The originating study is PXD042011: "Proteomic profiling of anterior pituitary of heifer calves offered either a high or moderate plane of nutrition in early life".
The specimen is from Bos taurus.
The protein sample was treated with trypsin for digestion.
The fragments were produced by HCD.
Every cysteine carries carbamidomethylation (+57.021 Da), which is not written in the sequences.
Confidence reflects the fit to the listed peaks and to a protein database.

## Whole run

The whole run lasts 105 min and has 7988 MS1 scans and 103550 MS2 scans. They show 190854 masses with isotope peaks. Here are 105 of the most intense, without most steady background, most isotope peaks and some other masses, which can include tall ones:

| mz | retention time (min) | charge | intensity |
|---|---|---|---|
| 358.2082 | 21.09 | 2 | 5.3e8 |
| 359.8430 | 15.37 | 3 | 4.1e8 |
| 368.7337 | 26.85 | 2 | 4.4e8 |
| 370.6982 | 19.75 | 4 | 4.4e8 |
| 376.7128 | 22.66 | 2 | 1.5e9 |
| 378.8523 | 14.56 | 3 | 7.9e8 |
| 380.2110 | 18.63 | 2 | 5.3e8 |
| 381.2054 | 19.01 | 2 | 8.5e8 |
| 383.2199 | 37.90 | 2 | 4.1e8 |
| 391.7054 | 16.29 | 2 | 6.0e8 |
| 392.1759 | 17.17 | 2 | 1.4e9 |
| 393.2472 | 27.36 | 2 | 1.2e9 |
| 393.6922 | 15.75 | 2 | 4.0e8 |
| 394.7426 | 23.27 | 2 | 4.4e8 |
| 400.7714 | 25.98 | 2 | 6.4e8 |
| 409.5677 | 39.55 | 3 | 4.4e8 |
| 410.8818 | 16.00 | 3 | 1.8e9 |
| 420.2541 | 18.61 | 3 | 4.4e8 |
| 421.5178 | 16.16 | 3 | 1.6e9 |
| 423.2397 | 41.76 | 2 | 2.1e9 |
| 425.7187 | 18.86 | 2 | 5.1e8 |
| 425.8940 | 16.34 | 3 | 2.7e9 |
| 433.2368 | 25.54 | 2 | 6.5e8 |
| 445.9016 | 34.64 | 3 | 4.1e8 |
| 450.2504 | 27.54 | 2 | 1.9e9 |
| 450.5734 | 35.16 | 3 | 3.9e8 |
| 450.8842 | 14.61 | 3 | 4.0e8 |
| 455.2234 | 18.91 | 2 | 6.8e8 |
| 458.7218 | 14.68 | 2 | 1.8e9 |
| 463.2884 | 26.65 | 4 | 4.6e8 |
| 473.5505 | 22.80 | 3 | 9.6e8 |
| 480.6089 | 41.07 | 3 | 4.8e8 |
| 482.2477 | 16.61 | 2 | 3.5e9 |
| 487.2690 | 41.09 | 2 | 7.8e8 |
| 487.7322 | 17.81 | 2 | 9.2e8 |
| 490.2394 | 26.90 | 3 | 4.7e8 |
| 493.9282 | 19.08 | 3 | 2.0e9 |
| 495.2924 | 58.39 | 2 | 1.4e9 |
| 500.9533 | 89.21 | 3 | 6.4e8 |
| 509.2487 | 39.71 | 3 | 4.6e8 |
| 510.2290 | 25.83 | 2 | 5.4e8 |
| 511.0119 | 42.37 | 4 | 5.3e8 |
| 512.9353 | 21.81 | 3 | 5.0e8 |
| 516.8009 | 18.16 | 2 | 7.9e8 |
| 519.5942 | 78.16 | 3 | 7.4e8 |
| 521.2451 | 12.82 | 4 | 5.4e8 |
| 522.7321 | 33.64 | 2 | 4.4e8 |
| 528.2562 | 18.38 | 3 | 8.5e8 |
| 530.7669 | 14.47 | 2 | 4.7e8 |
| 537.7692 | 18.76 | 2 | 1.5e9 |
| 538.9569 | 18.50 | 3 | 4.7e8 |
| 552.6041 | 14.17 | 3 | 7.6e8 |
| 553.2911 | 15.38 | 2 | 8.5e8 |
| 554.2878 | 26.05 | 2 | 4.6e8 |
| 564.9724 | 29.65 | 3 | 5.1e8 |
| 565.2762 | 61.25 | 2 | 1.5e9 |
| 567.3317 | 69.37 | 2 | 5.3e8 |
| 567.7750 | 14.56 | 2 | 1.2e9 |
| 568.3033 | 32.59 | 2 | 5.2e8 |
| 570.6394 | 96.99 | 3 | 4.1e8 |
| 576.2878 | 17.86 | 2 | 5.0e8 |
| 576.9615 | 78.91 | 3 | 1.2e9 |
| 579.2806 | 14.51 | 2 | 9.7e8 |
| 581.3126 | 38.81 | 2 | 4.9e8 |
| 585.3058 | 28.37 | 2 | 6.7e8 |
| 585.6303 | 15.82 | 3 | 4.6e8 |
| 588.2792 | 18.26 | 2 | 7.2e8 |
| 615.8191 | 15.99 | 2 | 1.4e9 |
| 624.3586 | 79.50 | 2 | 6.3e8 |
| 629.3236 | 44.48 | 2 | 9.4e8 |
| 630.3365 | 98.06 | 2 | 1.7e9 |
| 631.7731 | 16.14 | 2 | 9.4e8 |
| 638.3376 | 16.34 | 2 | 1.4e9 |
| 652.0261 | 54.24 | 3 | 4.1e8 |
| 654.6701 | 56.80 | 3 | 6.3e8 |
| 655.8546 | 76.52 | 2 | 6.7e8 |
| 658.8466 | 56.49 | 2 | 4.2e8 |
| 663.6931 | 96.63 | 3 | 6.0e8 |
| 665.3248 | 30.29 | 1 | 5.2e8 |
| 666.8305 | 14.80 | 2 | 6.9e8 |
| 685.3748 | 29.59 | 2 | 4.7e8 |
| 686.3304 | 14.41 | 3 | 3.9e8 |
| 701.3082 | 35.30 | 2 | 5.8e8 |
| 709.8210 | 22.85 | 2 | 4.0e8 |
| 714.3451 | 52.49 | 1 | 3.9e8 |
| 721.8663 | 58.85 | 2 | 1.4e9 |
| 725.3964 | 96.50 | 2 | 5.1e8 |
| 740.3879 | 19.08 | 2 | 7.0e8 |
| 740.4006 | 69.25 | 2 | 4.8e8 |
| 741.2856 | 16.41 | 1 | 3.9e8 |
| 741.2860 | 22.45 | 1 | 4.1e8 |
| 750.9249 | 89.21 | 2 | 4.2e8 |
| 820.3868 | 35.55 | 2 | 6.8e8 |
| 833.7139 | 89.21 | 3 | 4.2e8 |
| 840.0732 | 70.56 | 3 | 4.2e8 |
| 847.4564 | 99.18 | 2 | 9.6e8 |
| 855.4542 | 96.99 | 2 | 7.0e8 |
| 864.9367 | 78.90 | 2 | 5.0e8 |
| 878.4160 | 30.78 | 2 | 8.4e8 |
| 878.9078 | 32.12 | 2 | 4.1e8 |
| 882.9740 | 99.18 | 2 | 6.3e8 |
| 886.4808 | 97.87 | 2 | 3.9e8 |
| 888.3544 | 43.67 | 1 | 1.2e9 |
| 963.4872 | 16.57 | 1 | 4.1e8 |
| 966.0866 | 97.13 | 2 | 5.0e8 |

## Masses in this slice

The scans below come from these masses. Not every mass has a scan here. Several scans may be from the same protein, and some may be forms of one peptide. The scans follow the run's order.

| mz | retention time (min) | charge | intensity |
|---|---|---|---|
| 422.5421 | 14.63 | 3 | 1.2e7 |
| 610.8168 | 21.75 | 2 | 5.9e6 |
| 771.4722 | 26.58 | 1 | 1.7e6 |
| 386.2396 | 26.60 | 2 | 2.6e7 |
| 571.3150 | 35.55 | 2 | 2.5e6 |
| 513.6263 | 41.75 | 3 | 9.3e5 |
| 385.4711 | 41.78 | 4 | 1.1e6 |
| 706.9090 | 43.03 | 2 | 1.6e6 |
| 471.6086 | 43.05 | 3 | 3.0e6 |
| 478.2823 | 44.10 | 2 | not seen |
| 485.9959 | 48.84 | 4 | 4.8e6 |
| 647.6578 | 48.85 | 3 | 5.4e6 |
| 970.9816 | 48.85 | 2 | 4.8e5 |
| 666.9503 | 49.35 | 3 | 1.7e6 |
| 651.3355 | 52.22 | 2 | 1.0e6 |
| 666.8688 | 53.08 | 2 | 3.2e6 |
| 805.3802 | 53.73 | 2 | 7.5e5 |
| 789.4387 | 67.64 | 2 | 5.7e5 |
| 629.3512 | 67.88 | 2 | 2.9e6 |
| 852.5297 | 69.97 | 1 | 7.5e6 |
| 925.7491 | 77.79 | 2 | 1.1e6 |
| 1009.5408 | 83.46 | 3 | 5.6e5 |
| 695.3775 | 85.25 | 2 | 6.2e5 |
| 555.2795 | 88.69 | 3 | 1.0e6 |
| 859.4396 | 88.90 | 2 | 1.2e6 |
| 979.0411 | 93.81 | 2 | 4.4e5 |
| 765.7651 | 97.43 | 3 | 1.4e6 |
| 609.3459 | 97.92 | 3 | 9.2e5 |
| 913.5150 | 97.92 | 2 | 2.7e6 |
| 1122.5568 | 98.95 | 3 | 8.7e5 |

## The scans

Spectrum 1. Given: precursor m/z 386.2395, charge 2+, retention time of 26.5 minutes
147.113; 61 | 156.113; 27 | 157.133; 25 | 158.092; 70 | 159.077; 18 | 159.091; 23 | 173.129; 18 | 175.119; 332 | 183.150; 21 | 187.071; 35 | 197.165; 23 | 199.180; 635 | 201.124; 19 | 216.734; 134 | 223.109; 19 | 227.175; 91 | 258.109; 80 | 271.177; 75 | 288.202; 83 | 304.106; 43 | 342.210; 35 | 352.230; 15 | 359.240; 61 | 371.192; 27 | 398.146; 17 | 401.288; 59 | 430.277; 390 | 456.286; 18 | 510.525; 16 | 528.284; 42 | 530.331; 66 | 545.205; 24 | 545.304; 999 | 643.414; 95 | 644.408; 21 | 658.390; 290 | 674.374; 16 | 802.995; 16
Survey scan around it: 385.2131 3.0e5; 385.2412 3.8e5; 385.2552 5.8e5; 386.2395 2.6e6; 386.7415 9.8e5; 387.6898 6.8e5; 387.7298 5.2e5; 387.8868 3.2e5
Assignment: IIDAALR
How sure: 95%
Protein: Cytochrome c oxidase subunit 5A, mitochondrial (COX5A, P00426)
Peak assignments:
m/z 175.12: y1
m/z 288.20: y2
m/z 359.24: y3
m/z 430.28: y4
m/z 545.30: y5
m/z 658.39: y6
m/z 227.18: b2
m/z 158.09: y1-NH3
m/z 271.18: y2-NH3
m/z 342.21: y3-NH3
m/z 199.18: a2
m/z 159.08: internal DA-CO
m/z 187.07: internal DA
m/z 258.11: internal DAA
m/z 371.19: internal IDAA

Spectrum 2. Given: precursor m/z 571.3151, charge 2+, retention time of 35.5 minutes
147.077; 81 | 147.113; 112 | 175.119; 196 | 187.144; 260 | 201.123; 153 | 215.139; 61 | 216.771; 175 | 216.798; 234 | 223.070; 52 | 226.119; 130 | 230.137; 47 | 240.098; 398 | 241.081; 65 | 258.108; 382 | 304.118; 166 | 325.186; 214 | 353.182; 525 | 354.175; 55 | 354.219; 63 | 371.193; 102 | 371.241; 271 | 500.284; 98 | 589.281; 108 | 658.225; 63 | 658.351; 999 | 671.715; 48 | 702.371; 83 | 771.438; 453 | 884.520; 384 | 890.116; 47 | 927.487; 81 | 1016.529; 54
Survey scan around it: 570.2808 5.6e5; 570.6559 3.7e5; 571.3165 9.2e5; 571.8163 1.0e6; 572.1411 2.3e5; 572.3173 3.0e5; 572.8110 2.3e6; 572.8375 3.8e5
Assignment: EQLLSAEPVR
How sure: 99%
Protein: UBX domain-containing protein 6 (UBXN6, Q2KIJ6)
Peak assignments:
m/z 175.12: y1
m/z 371.24: y3
m/z 500.28: y4
m/z 658.35: y6
m/z 771.44: y7
m/z 884.52: y8
m/z 258.11: b2
m/z 371.19: b3
m/z 240.10: b2-H2O
m/z 241.08: b2-NH3
m/z 353.18: b3-H2O
m/z 201.12: internal LS

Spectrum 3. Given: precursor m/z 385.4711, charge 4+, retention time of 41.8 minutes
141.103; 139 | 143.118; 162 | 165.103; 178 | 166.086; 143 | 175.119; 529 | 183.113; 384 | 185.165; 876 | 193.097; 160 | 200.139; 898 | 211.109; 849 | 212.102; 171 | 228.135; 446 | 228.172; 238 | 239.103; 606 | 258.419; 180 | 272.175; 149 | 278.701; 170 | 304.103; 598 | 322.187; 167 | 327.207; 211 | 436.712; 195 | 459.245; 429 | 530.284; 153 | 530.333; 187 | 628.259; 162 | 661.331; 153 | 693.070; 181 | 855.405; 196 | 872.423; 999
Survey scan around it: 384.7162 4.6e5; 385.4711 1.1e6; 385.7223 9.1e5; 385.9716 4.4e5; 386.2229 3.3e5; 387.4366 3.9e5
Assignment: VLNIVKPNMAHFR
How sure: 99%
Protein: Phosphatidate cytidylyltransferase, mitochondrial (TAMM41, Q32L81)
Peak assignments:
m/z 175.12: y1
m/z 322.19: y2
m/z 459.25: y3
m/z 530.28: y4
m/z 661.33: y5
m/z 872.42: y7
m/z 436.71: y7²⁺
m/z 327.21: b3
m/z 855.41: y7-NH3
m/z 185.17: a2

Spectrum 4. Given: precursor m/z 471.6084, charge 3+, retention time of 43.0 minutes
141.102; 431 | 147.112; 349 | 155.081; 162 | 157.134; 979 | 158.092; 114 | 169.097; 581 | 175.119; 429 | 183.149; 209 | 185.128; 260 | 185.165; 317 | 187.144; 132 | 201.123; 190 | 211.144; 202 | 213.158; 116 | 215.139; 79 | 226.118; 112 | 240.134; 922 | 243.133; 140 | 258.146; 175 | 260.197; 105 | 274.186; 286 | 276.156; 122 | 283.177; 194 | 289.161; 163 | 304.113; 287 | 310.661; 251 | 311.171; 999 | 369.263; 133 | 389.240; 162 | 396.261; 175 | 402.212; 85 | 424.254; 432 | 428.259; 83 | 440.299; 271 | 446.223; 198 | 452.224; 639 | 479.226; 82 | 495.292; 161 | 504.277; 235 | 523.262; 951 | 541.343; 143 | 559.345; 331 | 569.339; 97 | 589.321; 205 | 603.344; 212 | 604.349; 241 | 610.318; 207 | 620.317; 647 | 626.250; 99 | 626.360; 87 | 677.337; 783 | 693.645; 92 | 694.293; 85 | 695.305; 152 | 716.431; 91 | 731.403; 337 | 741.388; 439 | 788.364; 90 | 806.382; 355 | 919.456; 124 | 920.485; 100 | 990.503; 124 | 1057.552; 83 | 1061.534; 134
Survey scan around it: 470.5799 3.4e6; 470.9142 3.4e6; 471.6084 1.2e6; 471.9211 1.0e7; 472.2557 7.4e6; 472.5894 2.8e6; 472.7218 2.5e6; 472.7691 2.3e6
Assignment: RVIAEGDLGIIEK
How sure: 90%
Protein: 3'(2'),5'-bisphosphate nucleotidase 1 (BPNT1, Q3ZCK3)
Peak assignments:
m/z 147.11: y1
m/z 276.16: y2
m/z 389.24: y3
m/z 559.35: y5
m/z 369.26: b3
m/z 440.30: b4
m/z 569.34: b5
m/z 626.36: b6
m/z 741.39: b7
m/z 258.15: y2-H2O
m/z 504.28: b10-NH3²⁺
m/z 541.34: a5

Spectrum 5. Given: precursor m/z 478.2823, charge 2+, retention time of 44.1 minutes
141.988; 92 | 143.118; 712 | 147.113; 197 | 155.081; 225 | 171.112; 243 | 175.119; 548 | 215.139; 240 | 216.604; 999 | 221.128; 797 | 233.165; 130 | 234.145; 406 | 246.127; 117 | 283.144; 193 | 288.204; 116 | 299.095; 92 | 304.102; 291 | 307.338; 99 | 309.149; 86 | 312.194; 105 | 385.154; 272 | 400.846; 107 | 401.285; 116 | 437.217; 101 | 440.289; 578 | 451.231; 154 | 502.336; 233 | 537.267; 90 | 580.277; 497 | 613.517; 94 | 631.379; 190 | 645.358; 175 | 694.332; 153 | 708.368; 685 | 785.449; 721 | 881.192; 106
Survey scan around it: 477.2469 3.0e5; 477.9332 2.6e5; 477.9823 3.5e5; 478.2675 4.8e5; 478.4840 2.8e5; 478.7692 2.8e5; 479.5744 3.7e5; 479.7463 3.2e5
Assignment: AVGPETLLR
How sure: 99%
Protein: ATPase WRNIP1 (WRNIP1, A6QR70)
Peak assignments:
m/z 175.12: y1
m/z 288.20: y2
m/z 401.29: y3
m/z 502.34: y4
m/z 631.38: y5
m/z 785.45: y7
m/z 171.11: b2
m/z 537.27: b6-H2O
m/z 143.12: a2

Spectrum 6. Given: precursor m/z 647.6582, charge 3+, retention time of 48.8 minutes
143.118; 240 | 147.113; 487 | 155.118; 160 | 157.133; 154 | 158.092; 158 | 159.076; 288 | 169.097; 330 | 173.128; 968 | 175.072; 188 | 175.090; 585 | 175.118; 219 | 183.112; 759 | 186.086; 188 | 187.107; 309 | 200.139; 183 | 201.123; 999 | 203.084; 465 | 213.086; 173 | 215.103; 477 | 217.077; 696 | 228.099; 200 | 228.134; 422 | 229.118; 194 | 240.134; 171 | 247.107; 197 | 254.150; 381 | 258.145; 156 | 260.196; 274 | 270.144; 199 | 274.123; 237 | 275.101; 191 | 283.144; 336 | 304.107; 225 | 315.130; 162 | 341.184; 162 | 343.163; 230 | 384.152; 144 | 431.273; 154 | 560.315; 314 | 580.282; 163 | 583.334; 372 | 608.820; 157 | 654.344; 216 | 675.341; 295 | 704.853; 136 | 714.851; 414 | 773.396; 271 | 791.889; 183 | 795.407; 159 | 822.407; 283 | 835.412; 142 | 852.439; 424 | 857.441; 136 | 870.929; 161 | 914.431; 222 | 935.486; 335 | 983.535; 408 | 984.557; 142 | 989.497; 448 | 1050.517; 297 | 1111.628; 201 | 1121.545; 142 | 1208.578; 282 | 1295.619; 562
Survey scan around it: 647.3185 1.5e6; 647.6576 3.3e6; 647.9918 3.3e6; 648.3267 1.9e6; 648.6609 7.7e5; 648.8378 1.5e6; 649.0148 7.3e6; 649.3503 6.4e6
Assignment: LSASSSISSADLFDEQRK
How sure: 99%
Protein: ADP-ribosylation factor GTPase-activating protein 3 (ARFGAP3, Q17R07)
Peak assignments:
m/z 147.11: y1
m/z 431.27: y3
m/z 560.32: y4
m/z 675.34: y5
m/z 822.41: y6
m/z 935.49: y7
m/z 1050.52: y8
m/z 1121.55: y9
m/z 1208.58: y10
m/z 1295.62: y11
m/z 704.85: y12²⁺
m/z 791.89: y14²⁺
m/z 835.41: y15²⁺
m/z 870.93: y16²⁺
m/z 914.43: y17²⁺
m/z 201.12: b2
m/z 183.11: b2-H2O
m/z 254.15: b3-H2O
m/z 341.18: b4-H2O
m/z 173.13: a2

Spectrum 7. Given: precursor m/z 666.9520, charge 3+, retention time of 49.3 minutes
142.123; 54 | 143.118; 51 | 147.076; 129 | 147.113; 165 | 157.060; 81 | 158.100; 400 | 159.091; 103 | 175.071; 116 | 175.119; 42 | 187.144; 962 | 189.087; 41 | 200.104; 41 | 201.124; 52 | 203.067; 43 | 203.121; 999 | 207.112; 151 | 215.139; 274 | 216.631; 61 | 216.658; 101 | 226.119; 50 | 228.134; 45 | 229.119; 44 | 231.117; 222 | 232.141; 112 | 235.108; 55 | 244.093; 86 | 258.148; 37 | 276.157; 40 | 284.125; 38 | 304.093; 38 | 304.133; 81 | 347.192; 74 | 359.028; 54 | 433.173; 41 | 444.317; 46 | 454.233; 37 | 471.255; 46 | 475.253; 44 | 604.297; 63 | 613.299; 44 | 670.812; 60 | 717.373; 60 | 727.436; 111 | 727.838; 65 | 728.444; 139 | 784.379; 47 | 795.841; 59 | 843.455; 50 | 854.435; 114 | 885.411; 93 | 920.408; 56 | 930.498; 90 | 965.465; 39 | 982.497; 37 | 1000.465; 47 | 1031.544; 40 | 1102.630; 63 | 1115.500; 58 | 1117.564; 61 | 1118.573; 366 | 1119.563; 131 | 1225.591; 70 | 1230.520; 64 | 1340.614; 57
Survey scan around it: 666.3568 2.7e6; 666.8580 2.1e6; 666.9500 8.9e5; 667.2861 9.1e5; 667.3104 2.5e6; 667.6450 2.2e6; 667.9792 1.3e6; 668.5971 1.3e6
Assignment: SSSFSSWDDSSDSYWKK
How sure: 90%
Protein: ADP-ribosylation factor GTPase-activating protein 3 (ARFGAP3, Q17R07)
Peak assignments:
m/z 147.11: y1
m/z 1000.47: y8
m/z 1115.50: y9
m/z 1230.52: y10
m/z 795.84: y13²⁺
m/z 175.07: b2
m/z 347.19: y5-H2O²⁺
m/z 157.06: b2-H2O
m/z 244.09: b3-H2O
m/z 147.08: a2
m/z 159.09: immonium W

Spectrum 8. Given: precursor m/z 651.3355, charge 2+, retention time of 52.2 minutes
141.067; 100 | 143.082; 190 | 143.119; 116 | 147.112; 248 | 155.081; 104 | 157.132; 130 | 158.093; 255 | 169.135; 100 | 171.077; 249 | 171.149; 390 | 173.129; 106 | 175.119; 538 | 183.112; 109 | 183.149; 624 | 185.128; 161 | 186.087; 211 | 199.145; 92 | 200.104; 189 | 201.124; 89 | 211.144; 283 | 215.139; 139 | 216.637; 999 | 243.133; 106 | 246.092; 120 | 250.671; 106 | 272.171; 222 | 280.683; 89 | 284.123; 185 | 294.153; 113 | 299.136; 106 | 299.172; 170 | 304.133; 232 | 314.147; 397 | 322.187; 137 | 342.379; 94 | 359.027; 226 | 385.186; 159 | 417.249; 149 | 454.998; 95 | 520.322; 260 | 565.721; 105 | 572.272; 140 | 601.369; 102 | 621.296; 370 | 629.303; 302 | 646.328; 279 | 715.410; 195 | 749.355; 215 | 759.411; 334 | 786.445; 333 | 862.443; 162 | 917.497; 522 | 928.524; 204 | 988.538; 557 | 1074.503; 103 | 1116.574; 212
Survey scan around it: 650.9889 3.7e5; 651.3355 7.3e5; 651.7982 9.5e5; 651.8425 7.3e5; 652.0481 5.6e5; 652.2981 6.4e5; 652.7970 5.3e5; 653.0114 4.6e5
Assignment: NAQAMANALLER
How sure: 99%
Protein: Serine hydroxymethyltransferase, mitochondrial (SHMT2, Q3SZ20)
Peak assignments:
m/z 175.12: y1
m/z 417.25: y3
m/z 601.37: y5
m/z 715.41: y6
m/z 786.45: y7
m/z 917.50: y8
m/z 988.54: y9
m/z 1116.57: y10
m/z 186.09: b2
m/z 314.15: b3
m/z 385.19: b4
m/z 158.09: a2
m/z 299.17: internal NAL

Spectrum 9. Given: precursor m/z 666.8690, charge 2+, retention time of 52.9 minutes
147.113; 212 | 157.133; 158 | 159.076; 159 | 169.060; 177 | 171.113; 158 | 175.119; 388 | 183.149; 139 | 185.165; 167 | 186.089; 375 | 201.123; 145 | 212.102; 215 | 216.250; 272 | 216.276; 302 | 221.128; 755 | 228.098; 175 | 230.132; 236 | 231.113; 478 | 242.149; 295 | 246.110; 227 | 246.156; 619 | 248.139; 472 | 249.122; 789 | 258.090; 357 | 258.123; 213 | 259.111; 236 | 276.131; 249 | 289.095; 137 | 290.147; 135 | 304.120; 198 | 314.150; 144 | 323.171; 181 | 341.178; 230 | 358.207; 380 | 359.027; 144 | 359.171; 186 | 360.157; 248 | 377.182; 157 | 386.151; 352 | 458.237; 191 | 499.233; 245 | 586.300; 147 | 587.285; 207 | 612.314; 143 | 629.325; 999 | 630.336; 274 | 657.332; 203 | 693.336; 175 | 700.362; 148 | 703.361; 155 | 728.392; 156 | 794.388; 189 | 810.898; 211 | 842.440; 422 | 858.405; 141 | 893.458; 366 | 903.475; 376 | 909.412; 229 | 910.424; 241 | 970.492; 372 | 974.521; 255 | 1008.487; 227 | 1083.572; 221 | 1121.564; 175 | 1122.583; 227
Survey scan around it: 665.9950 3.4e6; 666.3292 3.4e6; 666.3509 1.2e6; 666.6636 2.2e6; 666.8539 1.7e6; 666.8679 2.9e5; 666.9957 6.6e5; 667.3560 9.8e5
Assignment: LVQVSICSSLAR
How sure: 90%
Protein: 3'(2'),5'-bisphosphate nucleotidase 1 (BPNT1, Q3ZCK3)
Peak assignments:
m/z 175.12: y1
m/z 246.16: y2
m/z 693.34: y6
m/z 893.46: y8
m/z 974.52: y9-H2O
m/z 185.17: a2
Likely also present: QFTPCQLLVDHANNPNK, 3+, precursor 666.00. Ions: y1 147.11, y3 358.21, b3 377.18, y6 657.33, y7 794.39, y8 909.41, y9 1008.49, y10 1121.56

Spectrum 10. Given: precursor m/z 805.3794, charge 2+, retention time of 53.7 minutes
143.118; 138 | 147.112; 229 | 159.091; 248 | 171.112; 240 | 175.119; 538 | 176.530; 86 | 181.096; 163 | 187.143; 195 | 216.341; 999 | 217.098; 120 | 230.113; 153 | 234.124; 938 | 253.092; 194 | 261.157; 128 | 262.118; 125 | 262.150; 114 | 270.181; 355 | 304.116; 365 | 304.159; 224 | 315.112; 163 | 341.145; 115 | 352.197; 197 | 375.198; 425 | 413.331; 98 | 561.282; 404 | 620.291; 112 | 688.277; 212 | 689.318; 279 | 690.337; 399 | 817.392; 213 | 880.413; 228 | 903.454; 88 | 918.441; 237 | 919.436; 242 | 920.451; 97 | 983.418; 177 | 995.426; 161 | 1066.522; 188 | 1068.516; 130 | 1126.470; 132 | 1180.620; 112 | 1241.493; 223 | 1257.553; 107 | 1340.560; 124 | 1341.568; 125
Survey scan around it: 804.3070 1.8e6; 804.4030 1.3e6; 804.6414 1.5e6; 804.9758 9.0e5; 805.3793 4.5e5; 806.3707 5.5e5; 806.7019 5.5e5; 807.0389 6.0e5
Assignment: GLVVDMDGFDEERK
How sure: 99%
Protein: Alanine--tRNA ligase (AARS1, A0AAA9T5V4)
Peak assignments:
m/z 147.11: y1
m/z 880.41: y7
m/z 995.43: y8
m/z 1126.47: y9
m/z 1241.49: y10
m/z 1340.56: y11
m/z 171.11: b2
m/z 270.18: b3
m/z 143.12: a2
m/z 1341.57: y11 isotope

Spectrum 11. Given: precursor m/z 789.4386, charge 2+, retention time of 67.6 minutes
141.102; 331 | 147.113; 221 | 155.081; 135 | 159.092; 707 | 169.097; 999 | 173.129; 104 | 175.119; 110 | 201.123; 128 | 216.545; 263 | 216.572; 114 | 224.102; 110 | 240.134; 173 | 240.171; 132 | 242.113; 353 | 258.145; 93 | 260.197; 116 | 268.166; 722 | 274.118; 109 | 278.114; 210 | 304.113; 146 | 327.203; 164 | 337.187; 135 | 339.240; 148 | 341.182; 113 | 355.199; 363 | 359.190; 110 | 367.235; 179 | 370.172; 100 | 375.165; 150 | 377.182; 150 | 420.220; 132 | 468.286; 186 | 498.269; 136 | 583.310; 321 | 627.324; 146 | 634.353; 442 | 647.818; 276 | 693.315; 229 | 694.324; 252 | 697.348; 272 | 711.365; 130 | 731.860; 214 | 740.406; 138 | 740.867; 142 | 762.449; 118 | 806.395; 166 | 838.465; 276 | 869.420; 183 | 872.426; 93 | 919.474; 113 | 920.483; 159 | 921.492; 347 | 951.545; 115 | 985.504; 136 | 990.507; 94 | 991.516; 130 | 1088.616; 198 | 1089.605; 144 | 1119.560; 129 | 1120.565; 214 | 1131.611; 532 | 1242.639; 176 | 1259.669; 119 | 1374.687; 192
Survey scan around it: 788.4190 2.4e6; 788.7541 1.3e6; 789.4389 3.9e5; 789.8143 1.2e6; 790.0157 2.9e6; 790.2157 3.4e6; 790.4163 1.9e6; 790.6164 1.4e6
Assignment: GGYVLHIGTLYGSLK
How sure: 90%
Protein: Alanine--tRNA ligase (AARS1, A0AAA9T5V4)
Peak assignments:
m/z 147.11: y1
m/z 260.20: y2
m/z 838.47: y8
m/z 951.55: y9
m/z 1088.62: y10
m/z 278.11: b3
m/z 377.18: b4
m/z 627.32: b6
m/z 740.41: b7
Likely also present: KINNAHTIGCNAVSWAPAVVPGSLIDQPSGQKPNYIK, 5+, precursor 789.81. Ions: y5 634.35, y6 762.45, y10 1131.61, y11 1259.67

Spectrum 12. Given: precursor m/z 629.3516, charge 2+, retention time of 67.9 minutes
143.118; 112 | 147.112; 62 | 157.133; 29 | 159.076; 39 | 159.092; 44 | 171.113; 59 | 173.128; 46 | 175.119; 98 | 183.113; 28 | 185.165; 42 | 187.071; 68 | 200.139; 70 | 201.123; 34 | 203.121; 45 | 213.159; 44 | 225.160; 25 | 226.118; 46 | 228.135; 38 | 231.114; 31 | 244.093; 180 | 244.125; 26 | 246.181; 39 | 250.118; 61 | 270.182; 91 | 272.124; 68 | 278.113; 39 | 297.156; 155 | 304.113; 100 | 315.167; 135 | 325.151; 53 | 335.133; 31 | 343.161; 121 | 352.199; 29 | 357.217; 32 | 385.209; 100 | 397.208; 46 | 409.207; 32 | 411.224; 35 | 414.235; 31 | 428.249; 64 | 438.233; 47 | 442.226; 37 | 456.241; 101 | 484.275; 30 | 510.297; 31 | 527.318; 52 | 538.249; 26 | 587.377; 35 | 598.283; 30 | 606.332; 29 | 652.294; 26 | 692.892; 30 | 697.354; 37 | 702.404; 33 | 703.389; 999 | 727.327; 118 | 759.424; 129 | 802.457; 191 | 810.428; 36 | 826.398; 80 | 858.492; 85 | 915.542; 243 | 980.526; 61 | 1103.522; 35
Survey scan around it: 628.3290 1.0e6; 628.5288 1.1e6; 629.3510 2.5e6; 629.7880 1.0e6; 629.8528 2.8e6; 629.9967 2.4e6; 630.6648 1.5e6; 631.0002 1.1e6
Assignment: ADGVLVPGGFGIR
How sure: 99%
Protein: CTP synthase 2 (CTPS2, Q1RMS2)
Peak assignments:
m/z 175.12: y1
m/z 606.33: y6
m/z 703.39: y7
m/z 352.20: y7²⁺
m/z 802.46: y8
m/z 915.54: y9
m/z 187.07: b2
m/z 244.09: b3
m/z 343.16: b4
m/z 456.24: b5
m/z 325.15: b4-H2O
m/z 438.23: b5-H2O
m/z 159.08: a2
m/z 315.17: a4
m/z 428.25: a5
m/z 143.12: internal GI-CO
m/z 171.11: internal GI
m/z 185.17: internal VL-CO
m/z 213.16: internal VL
m/z 270.18: internal GVL
m/z 272.12: internal DGV
m/z 385.21: internal DGVL

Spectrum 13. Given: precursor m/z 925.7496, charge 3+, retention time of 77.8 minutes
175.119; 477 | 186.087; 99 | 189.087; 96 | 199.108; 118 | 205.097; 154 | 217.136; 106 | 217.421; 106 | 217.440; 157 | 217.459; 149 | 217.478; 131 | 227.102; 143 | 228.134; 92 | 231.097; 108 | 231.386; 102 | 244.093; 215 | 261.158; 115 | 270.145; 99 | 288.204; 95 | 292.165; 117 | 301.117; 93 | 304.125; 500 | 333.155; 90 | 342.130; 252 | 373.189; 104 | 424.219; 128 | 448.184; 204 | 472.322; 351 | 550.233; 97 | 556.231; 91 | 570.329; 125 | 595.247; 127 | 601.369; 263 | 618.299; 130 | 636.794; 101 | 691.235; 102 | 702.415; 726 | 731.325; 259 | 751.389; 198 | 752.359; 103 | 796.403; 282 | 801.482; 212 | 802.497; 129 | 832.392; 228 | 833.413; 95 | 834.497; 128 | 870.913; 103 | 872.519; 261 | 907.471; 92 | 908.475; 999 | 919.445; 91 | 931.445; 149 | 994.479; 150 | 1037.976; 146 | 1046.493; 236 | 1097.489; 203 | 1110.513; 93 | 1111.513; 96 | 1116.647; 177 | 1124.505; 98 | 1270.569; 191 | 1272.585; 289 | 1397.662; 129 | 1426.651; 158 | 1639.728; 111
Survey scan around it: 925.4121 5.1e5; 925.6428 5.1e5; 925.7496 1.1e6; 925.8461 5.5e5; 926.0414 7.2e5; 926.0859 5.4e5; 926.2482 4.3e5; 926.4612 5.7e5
Assignment: unknown

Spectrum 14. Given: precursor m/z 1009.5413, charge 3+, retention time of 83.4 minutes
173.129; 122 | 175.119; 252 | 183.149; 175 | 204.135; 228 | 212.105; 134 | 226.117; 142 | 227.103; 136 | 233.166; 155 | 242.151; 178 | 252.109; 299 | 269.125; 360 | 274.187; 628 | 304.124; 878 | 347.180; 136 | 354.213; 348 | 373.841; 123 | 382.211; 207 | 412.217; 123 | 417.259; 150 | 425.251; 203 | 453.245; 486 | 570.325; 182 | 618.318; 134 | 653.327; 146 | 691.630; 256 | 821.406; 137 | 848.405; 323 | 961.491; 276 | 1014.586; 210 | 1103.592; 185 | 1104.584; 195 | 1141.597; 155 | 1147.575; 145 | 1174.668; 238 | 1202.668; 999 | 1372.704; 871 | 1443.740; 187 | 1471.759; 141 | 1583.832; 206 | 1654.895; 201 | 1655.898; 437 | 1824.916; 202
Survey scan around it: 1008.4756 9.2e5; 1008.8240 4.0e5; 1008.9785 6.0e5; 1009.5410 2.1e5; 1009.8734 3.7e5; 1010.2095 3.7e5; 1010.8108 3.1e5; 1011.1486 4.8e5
Assignment: RLFPVQFSGAVPGGGIAPGASVLTESGQAAGK
How sure: 90%
Protein: Iron-sulfur cluster assembly factor IBA57, mitochondrial (IBA57, E1BC94)
Peak assignments:
m/z 204.14: y2
m/z 618.32: y7
m/z 848.41: y9
m/z 961.49: y10
m/z 1147.58: y12
m/z 1372.70: y15
m/z 1443.74: y16
m/z 1824.92: y21
m/z 417.26: b3
m/z 1103.59: b10
m/z 1202.67: b11
m/z 1654.90: b17
m/z 1174.67: a11
m/z 226.12: internal APG
m/z 242.15: internal GIA
m/z 269.13: internal PGGG
m/z 412.22: internal PGASV
m/z 453.25: internal PGGGIA

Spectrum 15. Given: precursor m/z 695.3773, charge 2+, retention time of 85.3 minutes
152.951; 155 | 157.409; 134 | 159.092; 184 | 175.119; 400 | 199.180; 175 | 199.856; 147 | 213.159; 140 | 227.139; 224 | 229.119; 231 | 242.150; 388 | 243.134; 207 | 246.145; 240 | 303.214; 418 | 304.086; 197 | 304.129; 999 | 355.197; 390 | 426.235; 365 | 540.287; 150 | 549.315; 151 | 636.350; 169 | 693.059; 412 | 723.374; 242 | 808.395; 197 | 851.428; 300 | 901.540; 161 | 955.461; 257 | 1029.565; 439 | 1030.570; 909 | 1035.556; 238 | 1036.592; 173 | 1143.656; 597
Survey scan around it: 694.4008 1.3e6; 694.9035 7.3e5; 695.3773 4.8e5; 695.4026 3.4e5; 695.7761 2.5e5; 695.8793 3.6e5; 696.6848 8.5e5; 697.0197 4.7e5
Assignment: [Acetyl]-ALQALQSSGVAFR
How sure: 99%
Protein: Phosphatidate cytidylyltransferase, mitochondrial (TAMM41, Q32L81)
Peak assignments:
m/z 175.12: y1
m/z 549.32: y5
m/z 636.35: y6
m/z 723.37: y7
m/z 851.43: y8
m/z 1035.56: y10
m/z 227.14: b2
m/z 355.20: b3
m/z 426.24: b4

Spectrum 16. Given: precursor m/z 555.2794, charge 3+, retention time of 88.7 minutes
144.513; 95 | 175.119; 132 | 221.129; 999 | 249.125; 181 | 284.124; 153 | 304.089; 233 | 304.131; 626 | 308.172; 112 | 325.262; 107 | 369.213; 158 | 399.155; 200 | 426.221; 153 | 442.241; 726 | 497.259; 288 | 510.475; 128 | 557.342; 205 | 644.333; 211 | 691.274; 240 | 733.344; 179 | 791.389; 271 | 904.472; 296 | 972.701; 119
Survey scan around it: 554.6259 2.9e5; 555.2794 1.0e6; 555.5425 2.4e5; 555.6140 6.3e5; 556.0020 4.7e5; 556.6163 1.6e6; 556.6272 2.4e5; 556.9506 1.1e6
Assignment: TFDPEGILFFAGGHR
How sure: 99%
Protein: Growth arrest-specific protein 6 (GAS6, A0A3Q1MAA6)
Peak assignments:
m/z 175.12: y1
m/z 426.22: y4
m/z 497.26: y5
m/z 644.33: y6
m/z 791.39: y7
m/z 904.47: y8
m/z 249.13: b2
m/z 221.13: a2
m/z 284.12: internal PEG

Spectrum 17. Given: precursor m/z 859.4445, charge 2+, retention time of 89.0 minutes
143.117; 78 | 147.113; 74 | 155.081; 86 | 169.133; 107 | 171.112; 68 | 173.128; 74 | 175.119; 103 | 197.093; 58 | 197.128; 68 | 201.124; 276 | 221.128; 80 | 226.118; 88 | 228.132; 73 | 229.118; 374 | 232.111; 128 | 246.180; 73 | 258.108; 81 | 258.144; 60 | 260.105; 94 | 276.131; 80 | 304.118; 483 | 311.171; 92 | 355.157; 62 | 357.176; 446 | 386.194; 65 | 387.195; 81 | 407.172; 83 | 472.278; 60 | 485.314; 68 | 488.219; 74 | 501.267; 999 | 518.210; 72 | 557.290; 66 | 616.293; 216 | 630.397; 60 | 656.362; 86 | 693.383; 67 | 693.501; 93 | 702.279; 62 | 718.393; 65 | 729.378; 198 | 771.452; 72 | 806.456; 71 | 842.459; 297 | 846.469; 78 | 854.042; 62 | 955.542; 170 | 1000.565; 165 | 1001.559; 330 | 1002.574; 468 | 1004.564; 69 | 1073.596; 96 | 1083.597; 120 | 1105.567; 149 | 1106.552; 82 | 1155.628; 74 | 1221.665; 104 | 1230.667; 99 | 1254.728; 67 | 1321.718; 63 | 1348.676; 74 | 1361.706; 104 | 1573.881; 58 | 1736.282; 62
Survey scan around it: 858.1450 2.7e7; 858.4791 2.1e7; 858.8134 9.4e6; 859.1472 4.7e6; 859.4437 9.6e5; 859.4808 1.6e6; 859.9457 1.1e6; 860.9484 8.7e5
Assignment: VEQMFQILLDPQEK
How sure: 99%
Protein: Protein unc-45 homolog A (UNC45A, A0AAA9T3T4)
Peak assignments:
m/z 147.11: y1
m/z 501.27: y4
m/z 616.29: y5
m/z 729.38: y6
m/z 842.46: y7
m/z 955.54: y8
m/z 1083.60: y9
m/z 1230.67: y10
m/z 1361.71: y11
m/z 229.12: b2
m/z 357.18: b3
m/z 488.22: b4
m/z 258.14: y2-H2O
m/z 201.12: a2
m/z 226.12: internal PQ
m/z 232.11: internal QM-CO
m/z 258.11: internal EQ
m/z 260.11: internal QM
m/z 276.13: internal FQ
m/z 407.17: internal QMF

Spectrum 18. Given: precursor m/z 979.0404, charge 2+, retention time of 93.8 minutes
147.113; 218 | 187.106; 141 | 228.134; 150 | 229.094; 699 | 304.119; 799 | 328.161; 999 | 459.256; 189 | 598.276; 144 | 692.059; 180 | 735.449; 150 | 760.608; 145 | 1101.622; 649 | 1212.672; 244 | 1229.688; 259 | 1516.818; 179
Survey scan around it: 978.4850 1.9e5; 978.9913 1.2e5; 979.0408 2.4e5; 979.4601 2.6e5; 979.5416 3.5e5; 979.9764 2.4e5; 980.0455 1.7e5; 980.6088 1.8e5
Assignment: NNVISTVQPGAFLGLGELK
How sure: 90%
Protein: Adhesion G protein-coupled receptor A2 (ADGRA2, F1MYY2)
Peak assignments:
m/z 147.11: y1
m/z 1101.62: y11
m/z 1229.69: y12
m/z 1516.82: y15
m/z 229.09: b2
m/z 328.16: b3
m/z 1212.67: y12-NH3
m/z 228.13: internal VQ

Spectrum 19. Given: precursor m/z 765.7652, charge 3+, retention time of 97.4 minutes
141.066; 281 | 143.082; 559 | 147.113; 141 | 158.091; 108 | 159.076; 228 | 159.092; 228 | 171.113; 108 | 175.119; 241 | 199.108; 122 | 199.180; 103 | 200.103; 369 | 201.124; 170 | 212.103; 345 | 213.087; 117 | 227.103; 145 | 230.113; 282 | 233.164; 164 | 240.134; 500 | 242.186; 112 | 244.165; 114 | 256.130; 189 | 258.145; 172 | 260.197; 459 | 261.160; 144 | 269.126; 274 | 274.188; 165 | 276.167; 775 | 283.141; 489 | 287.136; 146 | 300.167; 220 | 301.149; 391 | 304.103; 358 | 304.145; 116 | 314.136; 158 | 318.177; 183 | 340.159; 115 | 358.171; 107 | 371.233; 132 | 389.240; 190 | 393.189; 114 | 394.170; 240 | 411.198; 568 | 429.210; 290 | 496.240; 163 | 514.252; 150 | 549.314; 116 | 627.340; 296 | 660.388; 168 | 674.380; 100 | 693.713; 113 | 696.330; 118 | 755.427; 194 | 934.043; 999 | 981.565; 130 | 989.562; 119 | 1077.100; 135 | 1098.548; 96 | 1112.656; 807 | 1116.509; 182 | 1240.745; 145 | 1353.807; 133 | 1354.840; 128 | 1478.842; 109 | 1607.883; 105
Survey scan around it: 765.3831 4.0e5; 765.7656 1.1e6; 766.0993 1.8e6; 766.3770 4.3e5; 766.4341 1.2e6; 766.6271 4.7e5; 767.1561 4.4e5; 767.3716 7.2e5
Assignment: AAGTQPDTSILKPELLSAIEKL
How sure: 90%
Protein: UBX domain-containing protein 6 (UBXN6, Q2KIJ6)
Peak assignments:
m/z 260.20: y2
m/z 389.24: y3
m/z 660.39: y6
m/z 1112.66: y10
m/z 1240.75: y11
m/z 934.04: y17²⁺
m/z 1077.10: y20²⁺
m/z 143.08: b2
m/z 200.10: b3
m/z 301.15: b4
m/z 429.21: b5
m/z 242.19: y2-H2O
m/z 371.23: y3-H2O
m/z 989.56: y18-NH3²⁺
m/z 283.14: b4-H2O
m/z 411.20: b5-H2O
m/z 212.10: internal AGT-H2O
m/z 230.11: internal AGT
m/z 269.13: internal GTQ-H2O
m/z 287.14: internal GTQ
m/z 314.14: internal PDT
m/z 358.17: internal AGTQ
m/z 514.25: internal PDTSI

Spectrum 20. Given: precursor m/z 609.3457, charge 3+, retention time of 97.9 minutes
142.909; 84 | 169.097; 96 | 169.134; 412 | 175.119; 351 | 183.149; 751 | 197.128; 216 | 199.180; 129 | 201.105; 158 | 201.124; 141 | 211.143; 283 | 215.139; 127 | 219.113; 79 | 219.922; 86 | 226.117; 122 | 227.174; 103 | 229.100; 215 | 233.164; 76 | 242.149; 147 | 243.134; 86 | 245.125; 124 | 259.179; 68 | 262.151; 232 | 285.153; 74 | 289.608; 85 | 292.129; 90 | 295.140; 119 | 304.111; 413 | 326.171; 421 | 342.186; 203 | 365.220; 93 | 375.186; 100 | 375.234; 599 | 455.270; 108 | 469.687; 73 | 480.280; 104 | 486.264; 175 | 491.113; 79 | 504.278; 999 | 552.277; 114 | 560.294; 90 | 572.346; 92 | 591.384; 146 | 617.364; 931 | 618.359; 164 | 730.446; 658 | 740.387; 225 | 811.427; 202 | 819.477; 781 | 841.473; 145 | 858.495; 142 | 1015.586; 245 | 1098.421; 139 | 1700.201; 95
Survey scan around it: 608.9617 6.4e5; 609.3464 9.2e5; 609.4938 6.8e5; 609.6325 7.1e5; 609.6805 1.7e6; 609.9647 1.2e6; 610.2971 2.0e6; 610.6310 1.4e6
Assignment: AGLQEAGLAPVPMIIFAK
How sure: 90%
Protein: Uroporphyrinogen decarboxylase (UROD, A0AAA9RWR1)
Peak assignments:
m/z 365.22: y3
m/z 591.38: y5
m/z 819.48: y7
m/z 242.15: b3
m/z 740.39: b8
m/z 811.43: b9
m/z 201.12: y2-NH3
m/z 552.28: b6-H2O

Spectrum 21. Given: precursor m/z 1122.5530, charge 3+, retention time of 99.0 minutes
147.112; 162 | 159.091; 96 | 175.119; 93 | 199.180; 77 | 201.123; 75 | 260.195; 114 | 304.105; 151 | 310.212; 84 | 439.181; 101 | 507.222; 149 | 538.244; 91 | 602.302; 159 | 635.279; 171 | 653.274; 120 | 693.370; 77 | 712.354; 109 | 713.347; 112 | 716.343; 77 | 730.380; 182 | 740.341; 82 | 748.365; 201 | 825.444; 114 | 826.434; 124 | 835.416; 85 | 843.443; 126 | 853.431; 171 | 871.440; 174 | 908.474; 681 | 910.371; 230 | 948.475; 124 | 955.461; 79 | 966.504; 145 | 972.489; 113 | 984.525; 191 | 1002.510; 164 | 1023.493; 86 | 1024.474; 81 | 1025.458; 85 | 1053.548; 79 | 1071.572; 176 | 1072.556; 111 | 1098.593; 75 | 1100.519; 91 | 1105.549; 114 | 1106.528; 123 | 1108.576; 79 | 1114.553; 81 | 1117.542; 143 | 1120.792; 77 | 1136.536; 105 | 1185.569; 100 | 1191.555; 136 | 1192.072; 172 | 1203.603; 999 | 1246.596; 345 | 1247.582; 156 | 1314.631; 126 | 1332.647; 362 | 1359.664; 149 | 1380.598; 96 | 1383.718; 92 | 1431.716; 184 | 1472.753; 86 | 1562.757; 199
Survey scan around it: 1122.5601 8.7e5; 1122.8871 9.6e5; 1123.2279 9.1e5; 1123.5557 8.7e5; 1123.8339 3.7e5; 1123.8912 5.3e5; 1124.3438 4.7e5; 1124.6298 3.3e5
Assignment: LTIIGEEDLPPEDVDQELIEDGQWEEILK
How sure: 90%
Protein: 3'(2'),5'-bisphosphate nucleotidase 1 (BPNT1, Q3ZCK3)
Peak assignments:
m/z 147.11: y1
m/z 260.20: y2
m/z 1002.51: y8
m/z 1117.54: y9
m/z 1246.60: y10
m/z 1359.66: y11
m/z 1472.75: y12
m/z 972.49: y16²⁺
m/z 1191.56: y20²⁺
m/z 871.44: b8
m/z 984.53: b9
m/z 1100.52: y9-NH3
m/z 310.21: b3-H2O
m/z 853.43: b8-H2O
m/z 966.50: b9-H2O
m/z 843.44: a8
m/z 439.18: internal PPED
m/z 538.24: internal PPEDV
m/z 653.27: internal PPEDVD
m/z 159.09: immonium W

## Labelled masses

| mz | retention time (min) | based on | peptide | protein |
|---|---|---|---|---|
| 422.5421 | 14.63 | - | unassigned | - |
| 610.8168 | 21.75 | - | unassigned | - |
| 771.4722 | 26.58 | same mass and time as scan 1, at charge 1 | IIDAALR | COX5A |
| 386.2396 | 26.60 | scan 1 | IIDAALR | COX5A |
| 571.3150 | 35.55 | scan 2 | EQLLSAEPVR | UBXN6 |
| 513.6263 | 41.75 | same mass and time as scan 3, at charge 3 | VLNIVKPNMAHFR | TAMM41 |
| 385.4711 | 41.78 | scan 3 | VLNIVKPNMAHFR | TAMM41 |
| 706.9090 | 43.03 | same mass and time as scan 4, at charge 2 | RVIAEGDLGIIEK | BPNT1 |
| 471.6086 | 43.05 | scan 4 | RVIAEGDLGIIEK | BPNT1 |
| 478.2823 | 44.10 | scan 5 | AVGPETLLR | WRNIP1 |
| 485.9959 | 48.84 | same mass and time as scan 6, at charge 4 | LSASSSISSADLFDEQRK | ARFGAP3 |
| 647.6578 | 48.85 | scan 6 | LSASSSISSADLFDEQRK | ARFGAP3 |
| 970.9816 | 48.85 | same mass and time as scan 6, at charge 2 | LSASSSISSADLFDEQRK | ARFGAP3 |
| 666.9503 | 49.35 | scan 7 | SSSFSSWDDSSDSYWKK | ARFGAP3 |
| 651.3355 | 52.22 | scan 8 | NAQAMANALLER | SHMT2 |
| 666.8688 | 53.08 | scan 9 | LVQVSICSSLAR | BPNT1 |
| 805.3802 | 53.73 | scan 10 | GLVVDMDGFDEERK | AARS1 |
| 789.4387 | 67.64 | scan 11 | GGYVLHIGTLYGSLK | AARS1 |
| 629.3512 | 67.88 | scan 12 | ADGVLVPGGFGIR | CTPS2 |
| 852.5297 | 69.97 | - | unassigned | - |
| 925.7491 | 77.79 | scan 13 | unassigned | - |
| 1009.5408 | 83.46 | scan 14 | RLFPVQFSGAVPGGGIAPGASVLTESGQAAGK | IBA57 |
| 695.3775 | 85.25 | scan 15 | [Acetyl]-ALQALQSSGVAFR | TAMM41 |
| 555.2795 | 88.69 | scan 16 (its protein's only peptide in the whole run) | TFDPEGILFFAGGHR | GAS6 (rests on one peptide) |
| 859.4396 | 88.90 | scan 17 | VEQMFQILLDPQEK | UNC45A |
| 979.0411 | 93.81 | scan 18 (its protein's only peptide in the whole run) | NNVISTVQPGAFLGLGELK | ADGRA2 (rests on one peptide) |
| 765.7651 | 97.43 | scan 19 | AAGTQPDTSILKPELLSAIEKL | UBXN6 |
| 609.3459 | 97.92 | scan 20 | AGLQEAGLAPVPMIIFAK | UROD |
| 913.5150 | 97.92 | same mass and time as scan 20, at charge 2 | AGLQEAGLAPVPMIIFAK | UROD |
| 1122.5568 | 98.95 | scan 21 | LTIIGEEDLPPEDVDQELIEDGQWEEILK | BPNT1 |

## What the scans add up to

- Scans 2 and 19: 2 peptides of UBX domain-containing protein 6 (UBXN6, Q2KIJ6). These scans cover residues 258-267 and 420-441 of its 441 residues.
- Scans 3 and 15: 2 peptides of Phosphatidate cytidylyltransferase, mitochondrial (TAMM41, Q32L81). These scans cover residues 2-14 and 199-211 of its 335 residues.
- Scans 4, 9 and 21: 3 peptides of 3'(2'),5'-bisphosphate nucleotidase 1 (BPNT1, Q3ZCK3). These scans cover residues 28-40, 53-64 and 69-97 of its 308 residues.
- Scans 6 and 7: 2 peptides of ADP-ribosylation factor GTPase-activating protein 3 (ARFGAP3, Q17R07). These scans cover residues 366-382 and 451-468 of its 517 residues.
- Scans 10 and 11: 2 peptides of Alanine--tRNA ligase (AARS1, A0AAA9T5V4). These scans cover residues 500-513 and 637-651 of its 1035 residues.